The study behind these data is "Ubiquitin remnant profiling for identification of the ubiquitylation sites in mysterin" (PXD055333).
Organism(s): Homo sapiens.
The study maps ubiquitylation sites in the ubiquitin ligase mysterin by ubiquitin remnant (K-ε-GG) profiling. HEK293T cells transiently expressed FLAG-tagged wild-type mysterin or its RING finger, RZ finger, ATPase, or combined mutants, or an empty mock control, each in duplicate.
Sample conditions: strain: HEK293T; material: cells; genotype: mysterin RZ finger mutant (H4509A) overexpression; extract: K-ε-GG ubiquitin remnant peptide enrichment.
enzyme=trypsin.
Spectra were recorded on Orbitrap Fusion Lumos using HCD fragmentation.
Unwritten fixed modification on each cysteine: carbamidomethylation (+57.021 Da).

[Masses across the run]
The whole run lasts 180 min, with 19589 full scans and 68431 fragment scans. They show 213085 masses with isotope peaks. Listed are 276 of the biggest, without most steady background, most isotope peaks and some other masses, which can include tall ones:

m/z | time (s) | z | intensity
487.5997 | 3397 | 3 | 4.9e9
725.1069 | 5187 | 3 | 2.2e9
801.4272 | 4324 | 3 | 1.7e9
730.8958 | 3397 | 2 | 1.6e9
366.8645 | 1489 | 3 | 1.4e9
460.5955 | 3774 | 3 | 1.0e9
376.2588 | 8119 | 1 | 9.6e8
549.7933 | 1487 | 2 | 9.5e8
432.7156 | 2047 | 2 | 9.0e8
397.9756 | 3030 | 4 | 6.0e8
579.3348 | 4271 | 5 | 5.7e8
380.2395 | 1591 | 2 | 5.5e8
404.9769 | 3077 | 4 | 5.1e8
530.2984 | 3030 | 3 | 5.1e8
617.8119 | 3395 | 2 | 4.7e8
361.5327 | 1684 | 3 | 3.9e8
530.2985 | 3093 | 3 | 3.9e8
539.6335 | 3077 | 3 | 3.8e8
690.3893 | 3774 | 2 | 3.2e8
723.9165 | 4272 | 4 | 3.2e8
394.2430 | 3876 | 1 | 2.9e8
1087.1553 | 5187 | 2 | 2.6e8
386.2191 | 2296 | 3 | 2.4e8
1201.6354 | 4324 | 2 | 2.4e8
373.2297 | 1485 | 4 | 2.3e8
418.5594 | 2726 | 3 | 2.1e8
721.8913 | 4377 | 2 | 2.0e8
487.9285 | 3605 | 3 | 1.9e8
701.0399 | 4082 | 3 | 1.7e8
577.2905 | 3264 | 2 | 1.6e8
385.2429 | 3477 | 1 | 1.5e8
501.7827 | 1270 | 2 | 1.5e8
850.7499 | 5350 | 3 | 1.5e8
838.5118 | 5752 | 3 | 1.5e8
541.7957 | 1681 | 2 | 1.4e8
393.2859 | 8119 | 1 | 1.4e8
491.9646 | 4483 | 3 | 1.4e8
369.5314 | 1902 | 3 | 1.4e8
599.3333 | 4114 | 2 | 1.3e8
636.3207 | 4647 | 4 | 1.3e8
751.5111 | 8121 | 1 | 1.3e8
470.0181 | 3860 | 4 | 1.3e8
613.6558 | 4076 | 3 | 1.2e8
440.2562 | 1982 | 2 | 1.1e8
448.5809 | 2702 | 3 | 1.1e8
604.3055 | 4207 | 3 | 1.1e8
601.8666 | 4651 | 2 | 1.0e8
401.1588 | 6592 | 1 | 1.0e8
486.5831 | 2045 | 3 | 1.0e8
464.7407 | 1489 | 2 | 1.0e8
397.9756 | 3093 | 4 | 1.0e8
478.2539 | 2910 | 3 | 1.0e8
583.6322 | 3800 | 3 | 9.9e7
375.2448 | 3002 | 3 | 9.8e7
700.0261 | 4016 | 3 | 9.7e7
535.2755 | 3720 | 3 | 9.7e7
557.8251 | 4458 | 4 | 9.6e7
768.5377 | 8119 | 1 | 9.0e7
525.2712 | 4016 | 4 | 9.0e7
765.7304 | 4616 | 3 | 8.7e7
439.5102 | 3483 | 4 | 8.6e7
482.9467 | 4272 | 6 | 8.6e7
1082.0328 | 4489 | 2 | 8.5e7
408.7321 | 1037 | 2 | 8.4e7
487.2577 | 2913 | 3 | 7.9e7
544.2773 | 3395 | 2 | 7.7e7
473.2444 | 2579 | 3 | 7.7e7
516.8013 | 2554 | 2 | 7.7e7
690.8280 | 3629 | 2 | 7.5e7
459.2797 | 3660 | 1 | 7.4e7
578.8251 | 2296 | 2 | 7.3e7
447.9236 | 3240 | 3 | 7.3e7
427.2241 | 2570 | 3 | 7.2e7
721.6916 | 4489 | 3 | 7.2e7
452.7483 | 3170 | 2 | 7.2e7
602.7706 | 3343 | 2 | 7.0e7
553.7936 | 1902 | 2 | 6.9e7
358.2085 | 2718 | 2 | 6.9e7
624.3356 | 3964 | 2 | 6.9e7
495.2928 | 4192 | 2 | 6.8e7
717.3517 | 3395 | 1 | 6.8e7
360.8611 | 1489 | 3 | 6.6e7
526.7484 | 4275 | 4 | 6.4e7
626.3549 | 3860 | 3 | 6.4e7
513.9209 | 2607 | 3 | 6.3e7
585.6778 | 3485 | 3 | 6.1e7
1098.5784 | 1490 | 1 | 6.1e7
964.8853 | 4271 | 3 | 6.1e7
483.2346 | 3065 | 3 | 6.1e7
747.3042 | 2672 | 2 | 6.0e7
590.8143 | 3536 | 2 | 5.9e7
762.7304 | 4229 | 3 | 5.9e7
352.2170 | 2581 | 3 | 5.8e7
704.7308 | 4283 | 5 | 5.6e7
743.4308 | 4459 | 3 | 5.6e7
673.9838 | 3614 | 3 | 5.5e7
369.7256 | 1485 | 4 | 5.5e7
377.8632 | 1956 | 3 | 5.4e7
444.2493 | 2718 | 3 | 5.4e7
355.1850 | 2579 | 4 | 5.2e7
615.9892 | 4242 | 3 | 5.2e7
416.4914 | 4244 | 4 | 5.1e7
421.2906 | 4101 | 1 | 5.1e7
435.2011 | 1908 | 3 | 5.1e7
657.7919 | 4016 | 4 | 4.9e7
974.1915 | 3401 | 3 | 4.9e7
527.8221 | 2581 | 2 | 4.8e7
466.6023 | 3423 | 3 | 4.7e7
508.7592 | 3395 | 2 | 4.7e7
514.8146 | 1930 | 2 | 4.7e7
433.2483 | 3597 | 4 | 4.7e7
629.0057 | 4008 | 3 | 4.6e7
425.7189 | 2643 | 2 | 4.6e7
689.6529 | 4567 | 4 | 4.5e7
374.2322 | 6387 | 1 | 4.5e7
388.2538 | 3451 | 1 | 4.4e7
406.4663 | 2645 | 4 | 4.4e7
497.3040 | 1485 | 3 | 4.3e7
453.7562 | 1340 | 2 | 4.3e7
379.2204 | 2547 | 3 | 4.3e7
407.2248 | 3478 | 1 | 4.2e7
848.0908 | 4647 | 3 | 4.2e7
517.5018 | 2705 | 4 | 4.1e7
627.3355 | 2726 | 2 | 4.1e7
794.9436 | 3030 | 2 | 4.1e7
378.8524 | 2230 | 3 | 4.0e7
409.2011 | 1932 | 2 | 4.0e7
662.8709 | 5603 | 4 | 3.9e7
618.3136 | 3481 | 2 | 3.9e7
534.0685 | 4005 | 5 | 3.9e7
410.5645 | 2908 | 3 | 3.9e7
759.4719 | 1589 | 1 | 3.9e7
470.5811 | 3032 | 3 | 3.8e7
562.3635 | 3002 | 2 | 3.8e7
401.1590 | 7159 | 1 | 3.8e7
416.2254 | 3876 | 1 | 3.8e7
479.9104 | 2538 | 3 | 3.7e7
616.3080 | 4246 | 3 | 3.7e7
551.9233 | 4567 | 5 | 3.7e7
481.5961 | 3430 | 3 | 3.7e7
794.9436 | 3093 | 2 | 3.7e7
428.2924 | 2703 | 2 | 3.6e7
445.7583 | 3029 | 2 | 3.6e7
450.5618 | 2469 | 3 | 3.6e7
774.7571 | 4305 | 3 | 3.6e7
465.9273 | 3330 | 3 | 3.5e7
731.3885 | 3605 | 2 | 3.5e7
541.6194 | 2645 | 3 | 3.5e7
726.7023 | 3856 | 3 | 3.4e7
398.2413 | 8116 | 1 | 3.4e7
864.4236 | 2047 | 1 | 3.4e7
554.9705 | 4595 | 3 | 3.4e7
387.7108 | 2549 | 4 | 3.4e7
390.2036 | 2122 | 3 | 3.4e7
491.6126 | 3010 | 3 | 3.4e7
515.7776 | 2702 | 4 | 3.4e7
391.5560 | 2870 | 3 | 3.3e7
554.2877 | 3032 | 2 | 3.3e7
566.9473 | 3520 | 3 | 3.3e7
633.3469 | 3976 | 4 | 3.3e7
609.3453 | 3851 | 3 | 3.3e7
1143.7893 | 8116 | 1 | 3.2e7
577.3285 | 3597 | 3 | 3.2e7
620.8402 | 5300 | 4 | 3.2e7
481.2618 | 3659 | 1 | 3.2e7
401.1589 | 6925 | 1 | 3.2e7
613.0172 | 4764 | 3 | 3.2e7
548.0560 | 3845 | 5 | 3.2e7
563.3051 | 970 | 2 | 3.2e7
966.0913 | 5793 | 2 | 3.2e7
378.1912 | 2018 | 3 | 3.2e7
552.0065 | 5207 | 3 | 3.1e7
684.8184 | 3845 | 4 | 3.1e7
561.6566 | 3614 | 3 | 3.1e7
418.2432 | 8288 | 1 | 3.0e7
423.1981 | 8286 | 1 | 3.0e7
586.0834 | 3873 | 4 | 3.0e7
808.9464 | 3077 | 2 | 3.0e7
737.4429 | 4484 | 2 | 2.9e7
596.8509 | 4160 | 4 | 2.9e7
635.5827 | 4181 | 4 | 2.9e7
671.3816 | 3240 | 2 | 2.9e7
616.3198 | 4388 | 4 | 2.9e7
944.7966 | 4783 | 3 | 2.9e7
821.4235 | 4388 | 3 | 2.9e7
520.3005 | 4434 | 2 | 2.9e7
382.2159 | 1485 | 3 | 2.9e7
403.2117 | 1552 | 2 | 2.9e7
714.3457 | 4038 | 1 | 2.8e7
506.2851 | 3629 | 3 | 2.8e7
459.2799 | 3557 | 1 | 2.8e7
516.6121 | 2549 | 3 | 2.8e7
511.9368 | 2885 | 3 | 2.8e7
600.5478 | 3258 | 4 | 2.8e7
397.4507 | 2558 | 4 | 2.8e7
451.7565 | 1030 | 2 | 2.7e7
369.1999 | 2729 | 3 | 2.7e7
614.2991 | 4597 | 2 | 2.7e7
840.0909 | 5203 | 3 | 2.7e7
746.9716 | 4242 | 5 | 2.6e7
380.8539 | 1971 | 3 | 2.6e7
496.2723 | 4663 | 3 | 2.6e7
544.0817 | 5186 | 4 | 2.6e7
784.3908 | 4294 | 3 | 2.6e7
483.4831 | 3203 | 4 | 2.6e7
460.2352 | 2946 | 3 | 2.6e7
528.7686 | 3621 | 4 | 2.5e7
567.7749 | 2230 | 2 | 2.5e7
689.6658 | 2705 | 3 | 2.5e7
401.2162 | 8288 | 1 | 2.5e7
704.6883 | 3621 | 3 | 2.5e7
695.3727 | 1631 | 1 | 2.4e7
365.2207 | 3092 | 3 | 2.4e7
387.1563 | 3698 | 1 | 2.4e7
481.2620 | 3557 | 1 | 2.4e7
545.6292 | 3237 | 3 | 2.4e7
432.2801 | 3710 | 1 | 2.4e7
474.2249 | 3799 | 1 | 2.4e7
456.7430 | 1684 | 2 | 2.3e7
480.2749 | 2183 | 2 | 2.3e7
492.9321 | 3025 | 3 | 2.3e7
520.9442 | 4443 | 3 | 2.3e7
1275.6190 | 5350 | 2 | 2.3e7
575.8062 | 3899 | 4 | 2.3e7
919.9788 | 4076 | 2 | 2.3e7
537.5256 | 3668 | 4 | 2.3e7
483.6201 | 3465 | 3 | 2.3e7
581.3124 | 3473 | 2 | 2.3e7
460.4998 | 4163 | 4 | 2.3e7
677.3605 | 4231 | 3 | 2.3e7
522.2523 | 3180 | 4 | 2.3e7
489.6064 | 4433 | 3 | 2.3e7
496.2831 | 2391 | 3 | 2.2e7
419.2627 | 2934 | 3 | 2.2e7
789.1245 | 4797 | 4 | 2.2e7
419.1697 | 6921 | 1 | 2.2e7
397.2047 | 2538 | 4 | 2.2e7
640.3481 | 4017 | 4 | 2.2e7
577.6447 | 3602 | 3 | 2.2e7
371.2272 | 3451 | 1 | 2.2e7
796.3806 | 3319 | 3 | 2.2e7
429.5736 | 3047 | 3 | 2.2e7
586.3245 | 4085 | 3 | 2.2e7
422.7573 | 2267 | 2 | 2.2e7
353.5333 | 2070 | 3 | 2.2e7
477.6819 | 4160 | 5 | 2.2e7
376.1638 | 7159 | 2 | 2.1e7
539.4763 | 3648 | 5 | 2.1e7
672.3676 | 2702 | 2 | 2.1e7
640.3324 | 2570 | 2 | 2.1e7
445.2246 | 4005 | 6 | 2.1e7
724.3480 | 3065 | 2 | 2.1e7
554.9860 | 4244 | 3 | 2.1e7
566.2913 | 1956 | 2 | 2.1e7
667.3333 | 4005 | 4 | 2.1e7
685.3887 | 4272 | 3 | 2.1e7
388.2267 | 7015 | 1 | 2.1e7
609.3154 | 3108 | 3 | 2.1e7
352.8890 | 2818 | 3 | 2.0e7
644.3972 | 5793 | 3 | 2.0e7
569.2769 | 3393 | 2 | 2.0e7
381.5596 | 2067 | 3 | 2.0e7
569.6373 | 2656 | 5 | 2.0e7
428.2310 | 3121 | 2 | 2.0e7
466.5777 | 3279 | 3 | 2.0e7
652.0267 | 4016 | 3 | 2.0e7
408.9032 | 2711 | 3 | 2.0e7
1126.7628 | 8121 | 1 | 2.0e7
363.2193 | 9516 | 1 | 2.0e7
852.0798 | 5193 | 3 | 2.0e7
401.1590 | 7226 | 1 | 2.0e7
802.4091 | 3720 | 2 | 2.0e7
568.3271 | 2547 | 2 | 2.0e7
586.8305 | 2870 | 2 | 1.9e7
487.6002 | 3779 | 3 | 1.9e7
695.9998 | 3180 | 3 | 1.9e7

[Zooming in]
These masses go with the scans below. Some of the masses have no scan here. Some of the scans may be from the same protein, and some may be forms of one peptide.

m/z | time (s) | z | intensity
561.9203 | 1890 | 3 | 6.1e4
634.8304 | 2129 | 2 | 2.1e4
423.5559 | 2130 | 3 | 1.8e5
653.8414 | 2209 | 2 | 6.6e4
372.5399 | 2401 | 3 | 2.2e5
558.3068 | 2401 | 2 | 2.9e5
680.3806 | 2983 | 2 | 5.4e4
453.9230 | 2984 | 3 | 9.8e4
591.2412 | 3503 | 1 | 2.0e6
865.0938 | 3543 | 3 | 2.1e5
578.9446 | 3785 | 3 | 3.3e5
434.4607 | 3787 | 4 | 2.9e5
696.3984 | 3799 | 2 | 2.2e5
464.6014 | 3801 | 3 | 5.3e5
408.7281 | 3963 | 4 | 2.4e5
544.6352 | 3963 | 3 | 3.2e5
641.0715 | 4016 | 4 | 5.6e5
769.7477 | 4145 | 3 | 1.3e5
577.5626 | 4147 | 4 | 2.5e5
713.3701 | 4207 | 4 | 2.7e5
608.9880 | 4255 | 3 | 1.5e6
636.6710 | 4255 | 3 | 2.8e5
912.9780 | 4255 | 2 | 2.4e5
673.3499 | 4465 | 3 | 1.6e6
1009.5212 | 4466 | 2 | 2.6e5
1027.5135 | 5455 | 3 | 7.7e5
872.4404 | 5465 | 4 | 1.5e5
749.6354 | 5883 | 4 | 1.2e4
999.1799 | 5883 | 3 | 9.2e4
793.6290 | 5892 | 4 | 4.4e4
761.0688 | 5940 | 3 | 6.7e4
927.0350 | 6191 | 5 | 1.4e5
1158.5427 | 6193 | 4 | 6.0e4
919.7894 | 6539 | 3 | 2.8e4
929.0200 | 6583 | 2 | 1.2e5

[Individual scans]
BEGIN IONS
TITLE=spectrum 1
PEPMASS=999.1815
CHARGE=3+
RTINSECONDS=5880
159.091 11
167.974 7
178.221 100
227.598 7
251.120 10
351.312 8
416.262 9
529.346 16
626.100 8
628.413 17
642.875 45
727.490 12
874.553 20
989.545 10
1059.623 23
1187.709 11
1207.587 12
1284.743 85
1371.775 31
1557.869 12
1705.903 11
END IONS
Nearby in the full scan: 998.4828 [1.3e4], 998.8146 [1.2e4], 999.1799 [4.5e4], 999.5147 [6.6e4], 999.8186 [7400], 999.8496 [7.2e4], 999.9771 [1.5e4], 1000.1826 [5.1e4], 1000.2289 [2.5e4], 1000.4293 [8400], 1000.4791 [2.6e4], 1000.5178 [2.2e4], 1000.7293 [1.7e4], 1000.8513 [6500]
Annotated peaks: {"y4": 416.262, "y5": 529.346, "y6": 628.413, "y7": 727.490, "y8": 874.553, "y10": 1059.623, "y12": 1284.743, "y12^2+": 642.875, "y13": 1371.775, "y14": 1557.869, "a2": 251.120, "imm W": 159.091}
Best hit: MFDK(+114.04)QQANTIFWSPQGQFVVLAGLR [good, 90%]
From: Eukaryotic translation initiation factor 3 subunit B (EIF3B, P55884)

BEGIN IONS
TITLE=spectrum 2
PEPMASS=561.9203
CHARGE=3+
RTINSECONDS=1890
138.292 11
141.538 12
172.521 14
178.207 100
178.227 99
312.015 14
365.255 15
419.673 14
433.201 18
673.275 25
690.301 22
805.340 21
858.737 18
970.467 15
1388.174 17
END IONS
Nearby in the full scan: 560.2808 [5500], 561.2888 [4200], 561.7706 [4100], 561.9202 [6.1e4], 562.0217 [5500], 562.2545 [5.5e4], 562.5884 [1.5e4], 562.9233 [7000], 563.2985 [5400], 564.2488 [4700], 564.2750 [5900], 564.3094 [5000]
Annotated peaks: {"y3": 433.201, "y5": 690.301, "y6": 805.340, "y5-NH3": 673.275}
Best hit: K(+114.04)SKEEYDQEEER [fair, 65%]; else KSK(+114.04)EEYDQEEER [speculative, 25%]
The doubt is over which residue is modified.
From: Cilia- and flagella-associated protein 36 (CFAP36, Q96G28)

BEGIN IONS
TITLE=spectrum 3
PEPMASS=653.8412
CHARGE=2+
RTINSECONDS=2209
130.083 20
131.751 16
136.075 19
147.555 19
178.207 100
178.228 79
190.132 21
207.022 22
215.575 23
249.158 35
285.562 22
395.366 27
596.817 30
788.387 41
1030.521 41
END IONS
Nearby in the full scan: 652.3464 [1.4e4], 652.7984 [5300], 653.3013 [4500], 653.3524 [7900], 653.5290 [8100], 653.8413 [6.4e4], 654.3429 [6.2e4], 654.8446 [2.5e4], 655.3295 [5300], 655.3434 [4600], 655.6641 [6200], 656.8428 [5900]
Annotated peaks: {"y7": 788.387, "y8": 1030.521, "a2": 249.158, "imm Y": 136.075}
Best hit: LYK(+114.04)DNQGNLK [tentative, 60%]
From: 17S U2 SnRNP complex component HTATSF1 (HTATSF1, O43719), if the peptide is right

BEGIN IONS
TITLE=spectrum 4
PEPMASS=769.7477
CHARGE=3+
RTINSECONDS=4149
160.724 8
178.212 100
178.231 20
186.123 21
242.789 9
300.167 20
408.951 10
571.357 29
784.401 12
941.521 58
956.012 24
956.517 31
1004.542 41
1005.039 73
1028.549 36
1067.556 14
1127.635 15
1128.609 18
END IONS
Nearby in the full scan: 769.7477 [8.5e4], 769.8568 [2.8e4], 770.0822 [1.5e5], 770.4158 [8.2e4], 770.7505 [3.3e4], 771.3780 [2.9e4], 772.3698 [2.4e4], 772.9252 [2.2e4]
Annotated peaks: {"y5": 571.357, "y8": 941.521, "y9": 1028.549, "y10": 1127.635, "y16^2+": 956.012, "y17^2+": 1004.542, "b2": 186.123, "b3": 300.167, "PPEFAK(+114.04) internal": 784.401, "y16^2+ iso1": 956.517, "y17^2+ iso1": 1005.039}
Best hit: GKNPPPEFAK(+114.04)VSPCLPVLSR [good, 85%]
From: Importin subunit alpha-7 (KPNA6, O60684)

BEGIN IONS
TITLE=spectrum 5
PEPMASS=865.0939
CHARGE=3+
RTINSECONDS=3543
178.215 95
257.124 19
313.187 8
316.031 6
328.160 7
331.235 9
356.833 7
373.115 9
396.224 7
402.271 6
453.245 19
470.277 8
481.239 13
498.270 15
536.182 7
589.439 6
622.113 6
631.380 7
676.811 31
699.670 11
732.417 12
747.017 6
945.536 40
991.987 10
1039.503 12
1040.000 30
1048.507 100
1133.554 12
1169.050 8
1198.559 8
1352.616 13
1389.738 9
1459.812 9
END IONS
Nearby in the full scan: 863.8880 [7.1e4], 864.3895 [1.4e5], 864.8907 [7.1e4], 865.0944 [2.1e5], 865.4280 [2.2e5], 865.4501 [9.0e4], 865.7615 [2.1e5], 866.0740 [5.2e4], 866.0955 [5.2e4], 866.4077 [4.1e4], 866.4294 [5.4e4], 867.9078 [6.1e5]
Annotated peaks: {"y3": 331.235, "y4": 402.271, "y6": 631.380, "y7": 732.417, "y10": 945.536, "y14": 1459.812, "y19^2+": 1048.507, "y21^2+": 1133.554, "b3": 257.124, "b4": 328.160, "b6": 498.270, "y19-H2O^2+": 1039.503, "y19-NH3^2+": 1040.000, "b6-NH3": 481.239, "QAL internal": 313.187, "PCD internal": 373.115, "PCDY internal": 536.182}
Best hit: AGQAGLPCDYTANSK(+114.04)GGVTTQALAK [good, 90%]
From: Major centromere autoantigen B (CENPB, P07199)

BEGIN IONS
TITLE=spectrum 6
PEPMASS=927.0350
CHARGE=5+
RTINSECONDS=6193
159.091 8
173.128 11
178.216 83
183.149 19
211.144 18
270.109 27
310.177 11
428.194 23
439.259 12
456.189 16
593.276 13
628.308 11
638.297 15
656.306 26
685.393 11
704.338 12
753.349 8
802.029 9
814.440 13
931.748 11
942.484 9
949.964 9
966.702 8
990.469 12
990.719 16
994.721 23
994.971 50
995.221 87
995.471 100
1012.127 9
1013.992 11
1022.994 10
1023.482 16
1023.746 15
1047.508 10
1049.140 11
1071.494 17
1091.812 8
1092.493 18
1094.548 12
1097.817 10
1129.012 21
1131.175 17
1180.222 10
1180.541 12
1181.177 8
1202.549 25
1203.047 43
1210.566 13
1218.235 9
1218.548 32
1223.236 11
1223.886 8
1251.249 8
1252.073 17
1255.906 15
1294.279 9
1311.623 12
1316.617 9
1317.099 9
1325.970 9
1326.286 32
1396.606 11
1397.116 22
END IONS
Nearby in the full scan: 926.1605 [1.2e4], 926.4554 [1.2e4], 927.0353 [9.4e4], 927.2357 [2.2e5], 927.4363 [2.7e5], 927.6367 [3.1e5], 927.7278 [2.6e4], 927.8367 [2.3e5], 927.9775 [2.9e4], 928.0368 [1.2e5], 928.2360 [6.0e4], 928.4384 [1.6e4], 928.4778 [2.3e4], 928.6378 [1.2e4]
Annotated peaks: {"y2": 310.177, "y5": 704.338, "y8": 1047.508, "y9": 1210.566, "y10": 1311.623, "y16^2+": 1013.992, "y17^2+": 1071.494, "y18^2+": 1129.012, "y19^2+": 1202.549, "y19^3+": 802.029, "y20^2+": 1252.073, "y21^2+": 1316.617, "y22^2+": 1396.606, "y23^3+": 1012.127, "y25^3+": 1097.817, "y28^3+": 1218.235, "y29^3+": 1255.906, "y31^3+": 1325.970, "b3": 270.109, "b4": 456.189, "b6": 656.306, "b7": 753.349, "b10": 1094.548, "b6-H2O": 638.297, "a4": 428.194, "a6": 628.308, "PILDFV internal": 685.393, "imm W": 159.091, "y19^2+ iso1": 1203.047, "y22^2+ iso1": 1397.116}
Best hit: GPDWSIPILDFVEQK(+114.04)CEVFDDEEESKLTYTEIHQEYK [firm, 99%]
From: Cilia- and flagella-associated protein 36 (CFAP36, Q96G28)

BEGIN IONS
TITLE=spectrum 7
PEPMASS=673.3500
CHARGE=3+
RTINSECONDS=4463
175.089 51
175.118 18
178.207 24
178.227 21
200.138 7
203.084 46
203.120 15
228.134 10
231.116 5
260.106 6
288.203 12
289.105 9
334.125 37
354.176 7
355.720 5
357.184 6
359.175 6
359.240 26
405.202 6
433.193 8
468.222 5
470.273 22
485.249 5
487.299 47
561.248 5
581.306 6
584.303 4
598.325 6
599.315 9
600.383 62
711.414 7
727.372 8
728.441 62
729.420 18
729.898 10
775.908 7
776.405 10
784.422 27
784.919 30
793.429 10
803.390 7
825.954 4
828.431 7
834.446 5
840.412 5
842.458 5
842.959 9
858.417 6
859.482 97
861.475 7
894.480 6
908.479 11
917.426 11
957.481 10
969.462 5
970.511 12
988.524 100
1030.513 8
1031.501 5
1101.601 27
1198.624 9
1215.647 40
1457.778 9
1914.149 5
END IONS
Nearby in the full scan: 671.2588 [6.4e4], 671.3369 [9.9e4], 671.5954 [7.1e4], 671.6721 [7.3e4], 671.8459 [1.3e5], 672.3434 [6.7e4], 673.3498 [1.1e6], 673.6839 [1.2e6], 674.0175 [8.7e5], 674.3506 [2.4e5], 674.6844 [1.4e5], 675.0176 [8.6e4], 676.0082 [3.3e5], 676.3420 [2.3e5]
Annotated peaks: {"y1": 175.118, "y2": 288.203, "y3": 359.240, "y4": 487.299, "y5": 600.383, "y6": 728.441, "y7": 859.482, "y8": 988.524, "y9": 1101.601, "y10": 1215.647, "y11": 1457.778, "y12^2+": 793.429, "y13^2+": 842.959, "y14^2+": 908.479, "b2": 203.084, "b3": 334.125, "b4": 433.193, "b5": 561.248, "b6": 803.390, "b7": 917.426, "b8": 1030.513, "y4-NH3": 470.273, "y6-NH3": 711.414, "y7-NH3": 842.458, "y8-H2O": 970.511, "y10-NH3": 1198.624, "y10-H2O^2+": 599.315, "y12-H2O^2+": 784.422, "y12-NH3^2+": 784.919, "y13-NH3^2+": 834.446, "a2": 175.089, "VQ-CO internal": 200.138, "MV-CO internal": 203.120, "VQ internal": 228.134, "MV internal": 231.116, "MQ internal": 260.106, "K(+114.04)N internal": 357.184, "MVQ internal": 359.175, "QK(+114.04)NI internal": 598.325}
Best hit: AMMVQK(+114.04)NIEMQLQAIR [firm, 99%]
From: Cilia- and flagella-associated protein 36 (CFAP36, Q96G28)

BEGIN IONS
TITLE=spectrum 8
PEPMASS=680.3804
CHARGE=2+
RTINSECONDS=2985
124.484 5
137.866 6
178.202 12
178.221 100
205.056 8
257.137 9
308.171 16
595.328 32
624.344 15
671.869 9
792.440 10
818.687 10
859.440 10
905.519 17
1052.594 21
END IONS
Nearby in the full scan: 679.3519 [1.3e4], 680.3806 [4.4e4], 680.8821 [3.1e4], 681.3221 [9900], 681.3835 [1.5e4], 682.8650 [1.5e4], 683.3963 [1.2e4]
Annotated peaks: {"y6": 792.440, "y7": 905.519, "y8": 1052.594, "y9^2+": 595.328, "b3": 308.171, "prec-NH3^2+": 671.869}
Best hit: LGHFLK(+114.04)QAGFK [good, 85%]; else LGHFLKQAGFK(+114.04) [speculative, 5%]
The doubt is over which residue is modified.
From: HBS1-like protein (HBS1L, Q9Y450)

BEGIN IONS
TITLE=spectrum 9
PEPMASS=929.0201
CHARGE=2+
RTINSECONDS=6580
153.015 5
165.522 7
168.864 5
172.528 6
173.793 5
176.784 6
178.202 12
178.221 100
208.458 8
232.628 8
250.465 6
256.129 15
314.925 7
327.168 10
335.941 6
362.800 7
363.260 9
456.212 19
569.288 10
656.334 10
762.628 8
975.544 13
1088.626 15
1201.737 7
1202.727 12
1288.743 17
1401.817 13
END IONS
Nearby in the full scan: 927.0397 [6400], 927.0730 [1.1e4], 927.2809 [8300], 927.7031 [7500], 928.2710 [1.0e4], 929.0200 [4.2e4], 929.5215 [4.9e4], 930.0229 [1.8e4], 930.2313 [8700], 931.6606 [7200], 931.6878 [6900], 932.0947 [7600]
Annotated peaks: {"y8": 975.544, "y9": 1088.626, "y10": 1201.737, "y11": 1288.743, "y12": 1401.817, "b3": 256.129, "b4": 327.168, "b5": 456.212, "b6": 569.288, "b7": 656.334}
Best hit: (+42.01)-AAAAELSLLEK(+114.04)SLGLSK [good, 90%]
From: Eukaryotic translation elongation factor 1 epsilon-1 (EEF1E1, O43324)

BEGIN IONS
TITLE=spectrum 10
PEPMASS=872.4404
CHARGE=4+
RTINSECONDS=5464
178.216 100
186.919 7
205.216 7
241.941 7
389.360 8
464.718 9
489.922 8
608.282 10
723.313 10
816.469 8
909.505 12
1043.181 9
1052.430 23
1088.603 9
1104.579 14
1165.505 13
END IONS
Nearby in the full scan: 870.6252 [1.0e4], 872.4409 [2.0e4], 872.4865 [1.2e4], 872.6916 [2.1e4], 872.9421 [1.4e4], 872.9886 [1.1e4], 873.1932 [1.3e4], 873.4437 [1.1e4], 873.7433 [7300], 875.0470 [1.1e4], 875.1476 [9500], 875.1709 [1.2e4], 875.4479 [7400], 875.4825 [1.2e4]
Annotated peaks: -
Best hit: unknown

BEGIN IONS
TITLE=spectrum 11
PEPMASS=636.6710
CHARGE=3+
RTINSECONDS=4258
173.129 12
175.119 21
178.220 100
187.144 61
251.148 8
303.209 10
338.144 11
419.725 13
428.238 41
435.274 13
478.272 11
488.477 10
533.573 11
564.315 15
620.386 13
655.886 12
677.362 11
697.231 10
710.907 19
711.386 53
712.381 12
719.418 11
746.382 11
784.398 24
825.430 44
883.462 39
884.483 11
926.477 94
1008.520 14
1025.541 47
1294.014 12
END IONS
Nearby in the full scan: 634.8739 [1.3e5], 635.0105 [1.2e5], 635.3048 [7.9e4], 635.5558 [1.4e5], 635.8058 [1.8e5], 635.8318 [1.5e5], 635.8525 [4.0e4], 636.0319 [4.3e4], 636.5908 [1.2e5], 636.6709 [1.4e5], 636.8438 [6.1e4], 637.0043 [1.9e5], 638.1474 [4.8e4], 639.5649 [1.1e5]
Annotated peaks: {"y1": 175.119, "y3": 435.274, "y4": 564.315, "y5": 711.386, "y6": 825.430, "y7": 926.477, "y8": 1025.541, "b7": 784.398, "b8": 883.462, "y8-NH3": 1008.520}
Best hit: TPK(+114.04)GTQGVVTNFEIFR [firm, 99%]
From: Eukaryotic translation initiation factor 3 subunit B (EIF3B, P55884)

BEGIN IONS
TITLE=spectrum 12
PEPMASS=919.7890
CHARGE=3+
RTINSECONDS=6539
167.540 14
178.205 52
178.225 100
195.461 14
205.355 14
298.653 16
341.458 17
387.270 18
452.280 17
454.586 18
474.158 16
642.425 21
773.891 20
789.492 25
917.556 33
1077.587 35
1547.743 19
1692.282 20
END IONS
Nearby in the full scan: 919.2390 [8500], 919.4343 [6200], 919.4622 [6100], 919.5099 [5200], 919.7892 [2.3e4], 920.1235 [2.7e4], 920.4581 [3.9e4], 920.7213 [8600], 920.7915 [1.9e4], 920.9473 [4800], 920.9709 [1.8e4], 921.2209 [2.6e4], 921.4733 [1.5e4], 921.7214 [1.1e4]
Annotated peaks: {"y3": 387.270, "y6": 642.425, "y7": 789.492, "y8": 917.556, "y9": 1077.587, "y13^2+": 773.891}
Best hit: FYK(+114.04)VMDALEPADWCQFAALIVR [good, 90%]
From: Interleukin-1 receptor-associated kinase 1 (IRAK1, P51617)

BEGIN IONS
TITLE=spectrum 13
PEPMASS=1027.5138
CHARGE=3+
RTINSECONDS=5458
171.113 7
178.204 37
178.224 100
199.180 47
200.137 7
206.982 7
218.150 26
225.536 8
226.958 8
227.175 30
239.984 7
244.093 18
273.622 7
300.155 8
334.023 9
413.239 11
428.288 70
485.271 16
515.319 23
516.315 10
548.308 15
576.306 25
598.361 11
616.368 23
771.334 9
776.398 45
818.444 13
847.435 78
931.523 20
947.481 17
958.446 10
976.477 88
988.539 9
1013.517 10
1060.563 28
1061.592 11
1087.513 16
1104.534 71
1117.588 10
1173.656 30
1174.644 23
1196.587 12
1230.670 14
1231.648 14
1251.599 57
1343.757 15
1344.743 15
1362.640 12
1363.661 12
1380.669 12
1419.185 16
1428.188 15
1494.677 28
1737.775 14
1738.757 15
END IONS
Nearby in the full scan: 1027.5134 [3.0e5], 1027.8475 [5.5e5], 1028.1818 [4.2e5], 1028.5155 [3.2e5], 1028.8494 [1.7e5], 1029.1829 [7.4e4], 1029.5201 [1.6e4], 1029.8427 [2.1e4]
Annotated peaks: {"y2": 218.150, "y4": 428.288, "y5": 515.319, "y6": 616.368, "y7": 776.398, "y8": 847.435, "y9": 976.477, "y10": 1104.534, "y11": 1251.599, "y13": 1494.677, "y15": 1737.775, "y20^2+": 1196.587, "b2": 227.175, "b4": 413.239, "b5": 576.306, "b7": 931.523, "b8": 1060.563, "b9": 1173.656, "b10": 1230.670, "b11": 1343.757, "y6-H2O": 598.361, "y10-NH3": 1087.513, "y12-NH3": 1362.640, "y24-NH3^2+": 1419.185, "a2": 199.180, "a5": 548.308, "IG internal": 171.113, "NE internal": 244.093, "LEG internal": 300.155, "LK(+114.04)E internal": 485.271}
Best hit: LLEGYLK(+114.04)EIGINEDQFQEACTSPLAK [firm, 99%]
From: Cilia- and flagella-associated protein 36 (CFAP36, Q96G28)

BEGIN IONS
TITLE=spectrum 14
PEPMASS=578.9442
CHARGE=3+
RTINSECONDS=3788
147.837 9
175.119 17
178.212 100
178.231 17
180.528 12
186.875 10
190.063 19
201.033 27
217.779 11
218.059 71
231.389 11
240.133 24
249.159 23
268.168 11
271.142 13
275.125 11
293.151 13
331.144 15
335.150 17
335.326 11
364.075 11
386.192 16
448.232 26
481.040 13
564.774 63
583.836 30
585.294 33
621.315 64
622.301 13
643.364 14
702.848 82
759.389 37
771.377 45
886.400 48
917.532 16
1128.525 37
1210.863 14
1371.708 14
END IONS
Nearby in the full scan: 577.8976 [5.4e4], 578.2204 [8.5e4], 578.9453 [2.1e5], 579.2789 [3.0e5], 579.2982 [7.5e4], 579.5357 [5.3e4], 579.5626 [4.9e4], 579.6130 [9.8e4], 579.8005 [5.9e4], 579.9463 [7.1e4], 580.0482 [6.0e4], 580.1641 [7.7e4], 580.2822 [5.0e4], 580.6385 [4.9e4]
Annotated peaks: {"y1": 175.119, "y2": 335.150, "y3": 448.232, "y4": 585.294, "y4^2+": 293.151, "y5": 771.377, "y5^2+": 386.192, "y6": 886.400, "y7^2+": 564.774, "y8^2+": 621.315, "y9^2+": 702.848, "y10^2+": 759.389, "b2": 218.059, "b3": 331.144, "a2": 190.063}
Best hit: GCLYLK(+114.04)DWHLCR [firm, 99%]
From: 2-oxoglutarate and iron-dependent oxygenase JMJD4 (JMJD4, Q9H9V9)

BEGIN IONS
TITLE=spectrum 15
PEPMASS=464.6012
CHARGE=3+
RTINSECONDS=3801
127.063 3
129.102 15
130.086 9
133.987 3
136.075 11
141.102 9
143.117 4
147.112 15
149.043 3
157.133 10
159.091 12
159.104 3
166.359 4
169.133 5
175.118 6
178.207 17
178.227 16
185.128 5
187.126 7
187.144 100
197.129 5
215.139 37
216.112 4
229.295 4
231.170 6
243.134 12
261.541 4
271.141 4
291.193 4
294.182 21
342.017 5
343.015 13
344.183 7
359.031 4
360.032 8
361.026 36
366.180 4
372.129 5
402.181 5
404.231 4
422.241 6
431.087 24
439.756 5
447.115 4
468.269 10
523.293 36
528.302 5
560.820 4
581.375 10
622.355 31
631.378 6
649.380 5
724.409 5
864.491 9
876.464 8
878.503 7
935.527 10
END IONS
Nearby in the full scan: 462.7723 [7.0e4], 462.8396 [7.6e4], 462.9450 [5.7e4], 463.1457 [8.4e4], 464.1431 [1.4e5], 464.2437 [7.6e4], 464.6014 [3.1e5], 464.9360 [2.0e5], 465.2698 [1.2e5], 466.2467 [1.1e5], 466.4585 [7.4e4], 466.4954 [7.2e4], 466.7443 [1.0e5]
Annotated peaks: {"y1": 147.112, "y2": 294.182, "y3": 422.241, "y4": 523.293, "y5": 622.355, "y6": 864.491, "y7": 935.527, "y7^2+": 468.269, "b2": 215.139, "b3": 344.183, "b5": 528.302, "y1-H2O": 129.102, "y1-NH3": 130.086, "y3-H2O": 404.231, "b2-H2O": 197.129, "a2": 187.144, "LA-CO internal": 157.133, "LA internal": 185.128, "LE internal": 243.134}
Best hit: TLELAK(+114.04)VTQFK [firm, 99%]
From: Microfibril-associated glycoprotein 3 (MFAP3, P55082) (or a close relative)

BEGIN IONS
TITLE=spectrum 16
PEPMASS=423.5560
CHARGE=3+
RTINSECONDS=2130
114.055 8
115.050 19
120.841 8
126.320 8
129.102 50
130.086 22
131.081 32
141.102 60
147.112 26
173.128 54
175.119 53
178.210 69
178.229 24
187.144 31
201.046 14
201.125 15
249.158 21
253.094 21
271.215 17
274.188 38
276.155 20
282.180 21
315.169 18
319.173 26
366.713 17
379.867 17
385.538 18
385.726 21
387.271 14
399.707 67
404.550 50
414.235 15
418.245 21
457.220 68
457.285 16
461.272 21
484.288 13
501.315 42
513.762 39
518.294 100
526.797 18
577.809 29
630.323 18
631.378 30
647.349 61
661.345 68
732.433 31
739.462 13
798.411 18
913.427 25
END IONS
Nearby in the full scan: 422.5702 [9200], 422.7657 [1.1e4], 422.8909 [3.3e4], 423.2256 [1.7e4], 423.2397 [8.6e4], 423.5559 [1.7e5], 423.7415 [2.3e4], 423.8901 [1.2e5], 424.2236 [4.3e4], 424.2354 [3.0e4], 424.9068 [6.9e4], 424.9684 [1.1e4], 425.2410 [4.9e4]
Annotated peaks: {"y1": 175.119, "y2": 274.188, "y3": 387.271, "y4": 501.315, "y5": 661.345, "y6": 798.411, "y6^2+": 399.707, "y7": 913.427, "y7^2+": 457.220, "y8^2+": 513.762, "y4-NH3": 484.288}
Best hit: K(+114.04)LDHCNIVR [firm, 99%]
From: Glycogen synthase kinase-3 alpha (GSK3A, P49840) (or a close relative)

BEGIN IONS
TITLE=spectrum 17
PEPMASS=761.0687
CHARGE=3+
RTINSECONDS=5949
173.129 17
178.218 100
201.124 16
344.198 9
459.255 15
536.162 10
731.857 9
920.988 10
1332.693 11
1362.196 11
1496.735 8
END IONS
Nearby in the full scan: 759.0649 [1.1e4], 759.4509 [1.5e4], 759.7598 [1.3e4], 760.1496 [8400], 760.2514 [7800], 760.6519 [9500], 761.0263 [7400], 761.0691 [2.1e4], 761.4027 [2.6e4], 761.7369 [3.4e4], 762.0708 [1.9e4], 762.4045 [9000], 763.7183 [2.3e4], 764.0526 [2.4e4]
Annotated peaks: {"y4": 459.255, "y11": 1332.693, "b2": 201.124, "y3-H2O": 344.198, "a2": 173.129}
Best hit: SLLEPFVYLASK(+114.04)MTQPQSK [tentative, 60%]
From: NF-kappa-B inhibitor-interacting Ras-like protein 2 (NKIRAS2, Q9NYR9), if the peptide is right

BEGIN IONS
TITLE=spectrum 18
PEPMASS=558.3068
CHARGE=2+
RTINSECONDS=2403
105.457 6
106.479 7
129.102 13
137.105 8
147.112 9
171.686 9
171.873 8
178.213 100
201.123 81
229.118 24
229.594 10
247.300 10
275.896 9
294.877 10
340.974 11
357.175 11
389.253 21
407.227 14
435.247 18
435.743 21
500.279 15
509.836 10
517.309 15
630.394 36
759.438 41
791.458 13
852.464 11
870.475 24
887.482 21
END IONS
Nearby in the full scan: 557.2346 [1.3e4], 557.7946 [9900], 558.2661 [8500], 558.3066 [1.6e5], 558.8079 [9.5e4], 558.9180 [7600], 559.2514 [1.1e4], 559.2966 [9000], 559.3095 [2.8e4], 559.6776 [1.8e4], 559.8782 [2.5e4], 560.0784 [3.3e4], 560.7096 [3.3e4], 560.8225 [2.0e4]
Annotated peaks: {"y1": 147.112, "y2": 389.253, "y3": 517.309, "y4": 630.394, "y5": 759.438, "y6": 887.482, "b2": 229.118, "b3": 357.175, "y1-H2O": 129.102, "y3-NH3": 500.279, "y6-NH3": 870.475, "y6-H2O^2+": 435.247, "y6-NH3^2+": 435.743, "a2": 201.123}
Best hit: DLQELQK(+114.04)K [firm, 99%]
From: Lipid droplet assembly factor 1 (LDAF1, Q96B96)

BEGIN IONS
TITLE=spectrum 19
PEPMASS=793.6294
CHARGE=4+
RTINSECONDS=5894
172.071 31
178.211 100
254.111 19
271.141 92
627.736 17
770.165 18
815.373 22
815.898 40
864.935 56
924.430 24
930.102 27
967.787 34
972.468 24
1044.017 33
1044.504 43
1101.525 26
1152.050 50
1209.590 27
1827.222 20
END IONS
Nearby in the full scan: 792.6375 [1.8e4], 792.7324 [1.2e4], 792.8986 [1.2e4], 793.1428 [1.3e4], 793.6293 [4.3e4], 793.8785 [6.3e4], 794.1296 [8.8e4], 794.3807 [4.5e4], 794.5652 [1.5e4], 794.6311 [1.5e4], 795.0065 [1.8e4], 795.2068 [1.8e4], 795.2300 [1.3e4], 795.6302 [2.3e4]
Annotated peaks: {"y13^2+": 864.935, "y17^2+": 1044.017, "y18^2+": 1101.525, "y19^2+": 1152.050, "y23^3+": 930.102, "y24^3+": 967.787, "b2": 172.071, "b3": 271.141, "b3-NH3": 254.111}
Best hit: NGVLPDCLTDGSDVVSDLEHEEM(+15.99)K(+114.04)ILR [good, 90%]
From: Cilia- and flagella-associated protein 36 (CFAP36, Q96G28)

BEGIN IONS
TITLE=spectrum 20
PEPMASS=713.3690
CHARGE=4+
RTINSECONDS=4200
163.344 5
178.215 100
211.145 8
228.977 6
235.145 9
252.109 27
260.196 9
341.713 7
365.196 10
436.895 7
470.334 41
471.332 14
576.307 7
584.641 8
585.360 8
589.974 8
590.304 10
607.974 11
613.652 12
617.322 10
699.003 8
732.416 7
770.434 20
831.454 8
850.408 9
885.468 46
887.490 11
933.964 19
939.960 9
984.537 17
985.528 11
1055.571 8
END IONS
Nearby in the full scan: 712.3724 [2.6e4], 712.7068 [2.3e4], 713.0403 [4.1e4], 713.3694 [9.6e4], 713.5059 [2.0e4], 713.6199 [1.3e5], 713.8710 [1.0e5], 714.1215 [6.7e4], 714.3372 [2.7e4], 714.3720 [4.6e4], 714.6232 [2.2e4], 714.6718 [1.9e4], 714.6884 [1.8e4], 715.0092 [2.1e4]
Annotated peaks: {"y2": 260.196, "y4": 470.334, "y5": 585.360, "y7": 770.434, "y8": 885.468, "y9": 984.537, "y10": 1055.571, "b2": 252.109, "b3": 365.196, "b16^2+": 933.964, "PI internal": 211.145}
Best hit: NHLTQFSPHFK(+114.04)SGSLAVDNADPILK [good, 90%]
From: Glycogen debranching enzyme (AGL, P35573)

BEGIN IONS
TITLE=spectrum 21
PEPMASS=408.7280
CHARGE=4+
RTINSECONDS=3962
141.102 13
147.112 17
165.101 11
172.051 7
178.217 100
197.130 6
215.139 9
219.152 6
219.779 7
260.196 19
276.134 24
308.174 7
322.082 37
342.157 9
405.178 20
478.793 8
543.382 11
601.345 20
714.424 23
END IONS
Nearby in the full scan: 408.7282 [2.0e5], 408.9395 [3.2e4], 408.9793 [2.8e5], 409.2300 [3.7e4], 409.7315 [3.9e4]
Annotated peaks: {"y1": 147.112, "y2": 260.196, "y5": 601.345, "y6": 714.424, "y7^2+": 478.793, "b2": 276.134, "b3": 405.178, "GHF internal": 342.157}
Best hit: FQEITGK(+114.04)LGHFLK [firm, 99%]
From: HBS1-like protein (HBS1L, Q9Y450)

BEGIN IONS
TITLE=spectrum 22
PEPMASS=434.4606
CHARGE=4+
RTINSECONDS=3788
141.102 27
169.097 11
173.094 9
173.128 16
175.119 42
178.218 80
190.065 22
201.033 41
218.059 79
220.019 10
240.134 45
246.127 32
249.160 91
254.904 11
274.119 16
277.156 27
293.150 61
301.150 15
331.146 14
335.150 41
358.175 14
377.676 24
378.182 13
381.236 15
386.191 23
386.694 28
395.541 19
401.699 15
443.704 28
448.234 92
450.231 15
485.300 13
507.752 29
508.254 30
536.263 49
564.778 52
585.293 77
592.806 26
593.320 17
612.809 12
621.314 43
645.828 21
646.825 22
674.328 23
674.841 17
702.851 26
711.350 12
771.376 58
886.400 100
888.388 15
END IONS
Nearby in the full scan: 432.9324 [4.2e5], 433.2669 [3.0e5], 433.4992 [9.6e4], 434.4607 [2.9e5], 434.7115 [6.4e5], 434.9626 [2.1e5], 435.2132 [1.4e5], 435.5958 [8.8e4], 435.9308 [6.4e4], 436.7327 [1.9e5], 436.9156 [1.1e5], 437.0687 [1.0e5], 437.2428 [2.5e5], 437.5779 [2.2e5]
Same neutral mass as scan 14, at another charge and at about the same time. Recurring here: scan 14's y4, y4^2+, y5, y5^2+, y6, y7^2+, y8^2+ and y9^2+.
Annotated peaks: {"y1": 175.119, "y2": 335.150, "y3": 448.234, "y4": 585.293, "y4^2+": 293.150, "y5": 771.376, "y5^2+": 386.191, "y6": 886.400, "y6^2+": 443.704, "y7^2+": 564.778, "y8^2+": 621.314, "y9^2+": 702.851, "b2": 218.059, "b3": 331.146, "y5-NH3^2+": 377.676, "y8-NH3^2+": 612.809, "a2": 190.065, "LY-CO internal": 249.160, "LY internal": 277.156, "K(+114.04)D internal": 358.175}
Best hit: GCLYLK(+114.04)DWHLCR [firm, 99%]
From: 2-oxoglutarate and iron-dependent oxygenase JMJD4 (JMJD4, Q9H9V9)

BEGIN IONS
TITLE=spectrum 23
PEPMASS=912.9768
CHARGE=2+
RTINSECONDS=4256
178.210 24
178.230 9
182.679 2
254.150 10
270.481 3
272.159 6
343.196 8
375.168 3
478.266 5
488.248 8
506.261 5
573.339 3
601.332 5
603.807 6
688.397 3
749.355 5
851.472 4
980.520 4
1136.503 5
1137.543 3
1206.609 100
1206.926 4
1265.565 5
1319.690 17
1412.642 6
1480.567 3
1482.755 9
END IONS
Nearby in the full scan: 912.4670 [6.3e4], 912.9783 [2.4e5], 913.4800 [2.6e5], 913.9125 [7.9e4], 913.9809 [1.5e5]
Annotated peaks: {"y6": 851.472, "y7": 980.520, "y9": 1206.609, "y9^2+": 603.807, "y10": 1319.690, "y11": 1482.755, "b3": 272.159, "b4": 343.196, "b5": 506.261, "b10": 1137.543, "b3-H2O": 254.150, "b5-H2O": 488.248, "b6-H2O": 601.332, "a5": 478.266}
Best hit: GTLAYLPEEYIK(+114.04)TGR [firm, 99%]
From: Interleukin-1 receptor-associated kinase 1 (IRAK1, P51617)

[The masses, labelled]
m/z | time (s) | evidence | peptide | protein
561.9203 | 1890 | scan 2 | K(+114.04)SKEEYDQEEER (site uncertain) | CFAP36
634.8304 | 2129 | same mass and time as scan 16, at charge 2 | K(+114.04)LDHCNIVR | GSK3A (or a close relative)
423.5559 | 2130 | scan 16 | K(+114.04)LDHCNIVR | GSK3A (or a close relative)
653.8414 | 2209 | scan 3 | LYK(+114.04)DNQGNLK (uncertain) | HTATSF1, if the peptide is right
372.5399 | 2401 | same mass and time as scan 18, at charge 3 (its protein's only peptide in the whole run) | DLQELQK(+114.04)K | LDAF1 (rests on one peptide)
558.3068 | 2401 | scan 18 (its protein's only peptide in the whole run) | DLQELQK(+114.04)K | LDAF1 (rests on one peptide)
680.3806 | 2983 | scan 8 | LGHFLK(+114.04)QAGFK (site uncertain) | HBS1L
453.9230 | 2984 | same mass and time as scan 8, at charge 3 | LGHFLK(+114.04)QAGFK (site uncertain) | HBS1L
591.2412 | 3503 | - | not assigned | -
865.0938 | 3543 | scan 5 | AGQAGLPCDYTANSK(+114.04)GGVTTQALAK | CENPB
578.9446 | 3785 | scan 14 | GCLYLK(+114.04)DWHLCR | JMJD4
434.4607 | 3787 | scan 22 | GCLYLK(+114.04)DWHLCR | JMJD4
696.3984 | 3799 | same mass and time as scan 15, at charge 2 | TLELAK(+114.04)VTQFK | MFAP3 (or a close relative)
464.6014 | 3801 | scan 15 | TLELAK(+114.04)VTQFK | MFAP3 (or a close relative)
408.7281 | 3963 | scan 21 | FQEITGK(+114.04)LGHFLK | HBS1L
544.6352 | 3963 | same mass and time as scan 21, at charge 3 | FQEITGK(+114.04)LGHFLK | HBS1L
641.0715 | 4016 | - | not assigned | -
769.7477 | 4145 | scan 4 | GKNPPPEFAK(+114.04)VSPCLPVLSR | KPNA6
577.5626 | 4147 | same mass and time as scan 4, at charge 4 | GKNPPPEFAK(+114.04)VSPCLPVLSR | KPNA6
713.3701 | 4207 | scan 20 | NHLTQFSPHFK(+114.04)SGSLAVDNADPILK | AGL
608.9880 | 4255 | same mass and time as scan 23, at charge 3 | GTLAYLPEEYIK(+114.04)TGR | IRAK1
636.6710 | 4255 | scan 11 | TPK(+114.04)GTQGVVTNFEIFR | EIF3B
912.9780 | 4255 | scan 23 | GTLAYLPEEYIK(+114.04)TGR | IRAK1
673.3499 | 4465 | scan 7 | AMMVQK(+114.04)NIEMQLQAIR | CFAP36
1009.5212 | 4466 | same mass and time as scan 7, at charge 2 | AMMVQK(+114.04)NIEMQLQAIR | CFAP36
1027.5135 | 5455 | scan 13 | LLEGYLK(+114.04)EIGINEDQFQEACTSPLAK | CFAP36
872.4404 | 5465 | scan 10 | not assigned | -
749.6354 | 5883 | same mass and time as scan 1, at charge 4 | MFDK(+114.04)QQANTIFWSPQGQFVVLAGLR | EIF3B
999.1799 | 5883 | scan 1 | MFDK(+114.04)QQANTIFWSPQGQFVVLAGLR | EIF3B
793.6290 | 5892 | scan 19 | NGVLPDCLTDGSDVVSDLEHEEM(+15.99)K(+114.04)ILR | CFAP36
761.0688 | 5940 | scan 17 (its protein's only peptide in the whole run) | SLLEPFVYLASK(+114.04)MTQPQSK (uncertain) | NKIRAS2, if the peptide is right (rests on one peptide)
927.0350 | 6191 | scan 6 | GPDWSIPILDFVEQK(+114.04)CEVFDDEEESKLTYTEIHQEYK | CFAP36
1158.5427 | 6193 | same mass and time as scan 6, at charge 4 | GPDWSIPILDFVEQK(+114.04)CEVFDDEEESKLTYTEIHQEYK | CFAP36
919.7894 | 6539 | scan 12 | FYK(+114.04)VMDALEPADWCQFAALIVR | IRAK1
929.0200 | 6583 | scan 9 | (+42.01)-AAAAELSLLEK(+114.04)SLGLSK | EEF1E1

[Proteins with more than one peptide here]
- Scans 1 and 11: 2 peptides of Eukaryotic translation initiation factor 3 subunit B (EIF3B, P55884). These scans cover residues 533-548 and 605-629 of its 814 residues.
- Scans 2, 6, 7, 13 and 19: 5 peptides of Cilia- and flagella-associated protein 36 (CFAP36, Q96G28). These scans cover residues 22-58, 64-89, 111-126, 132-158 and 163-174 of its 342 residues.
- Scans 8 and 21: 2 peptides of HBS1-like protein (HBS1L, Q9Y450). These scans cover residues 418-435 of its 684 residues.
- Scans 12 and 23: 2 peptides of Interleukin-1 receptor-associated kinase 1 (IRAK1, P51617). These scans cover residues 30-51 and 386-400 of its 712 residues.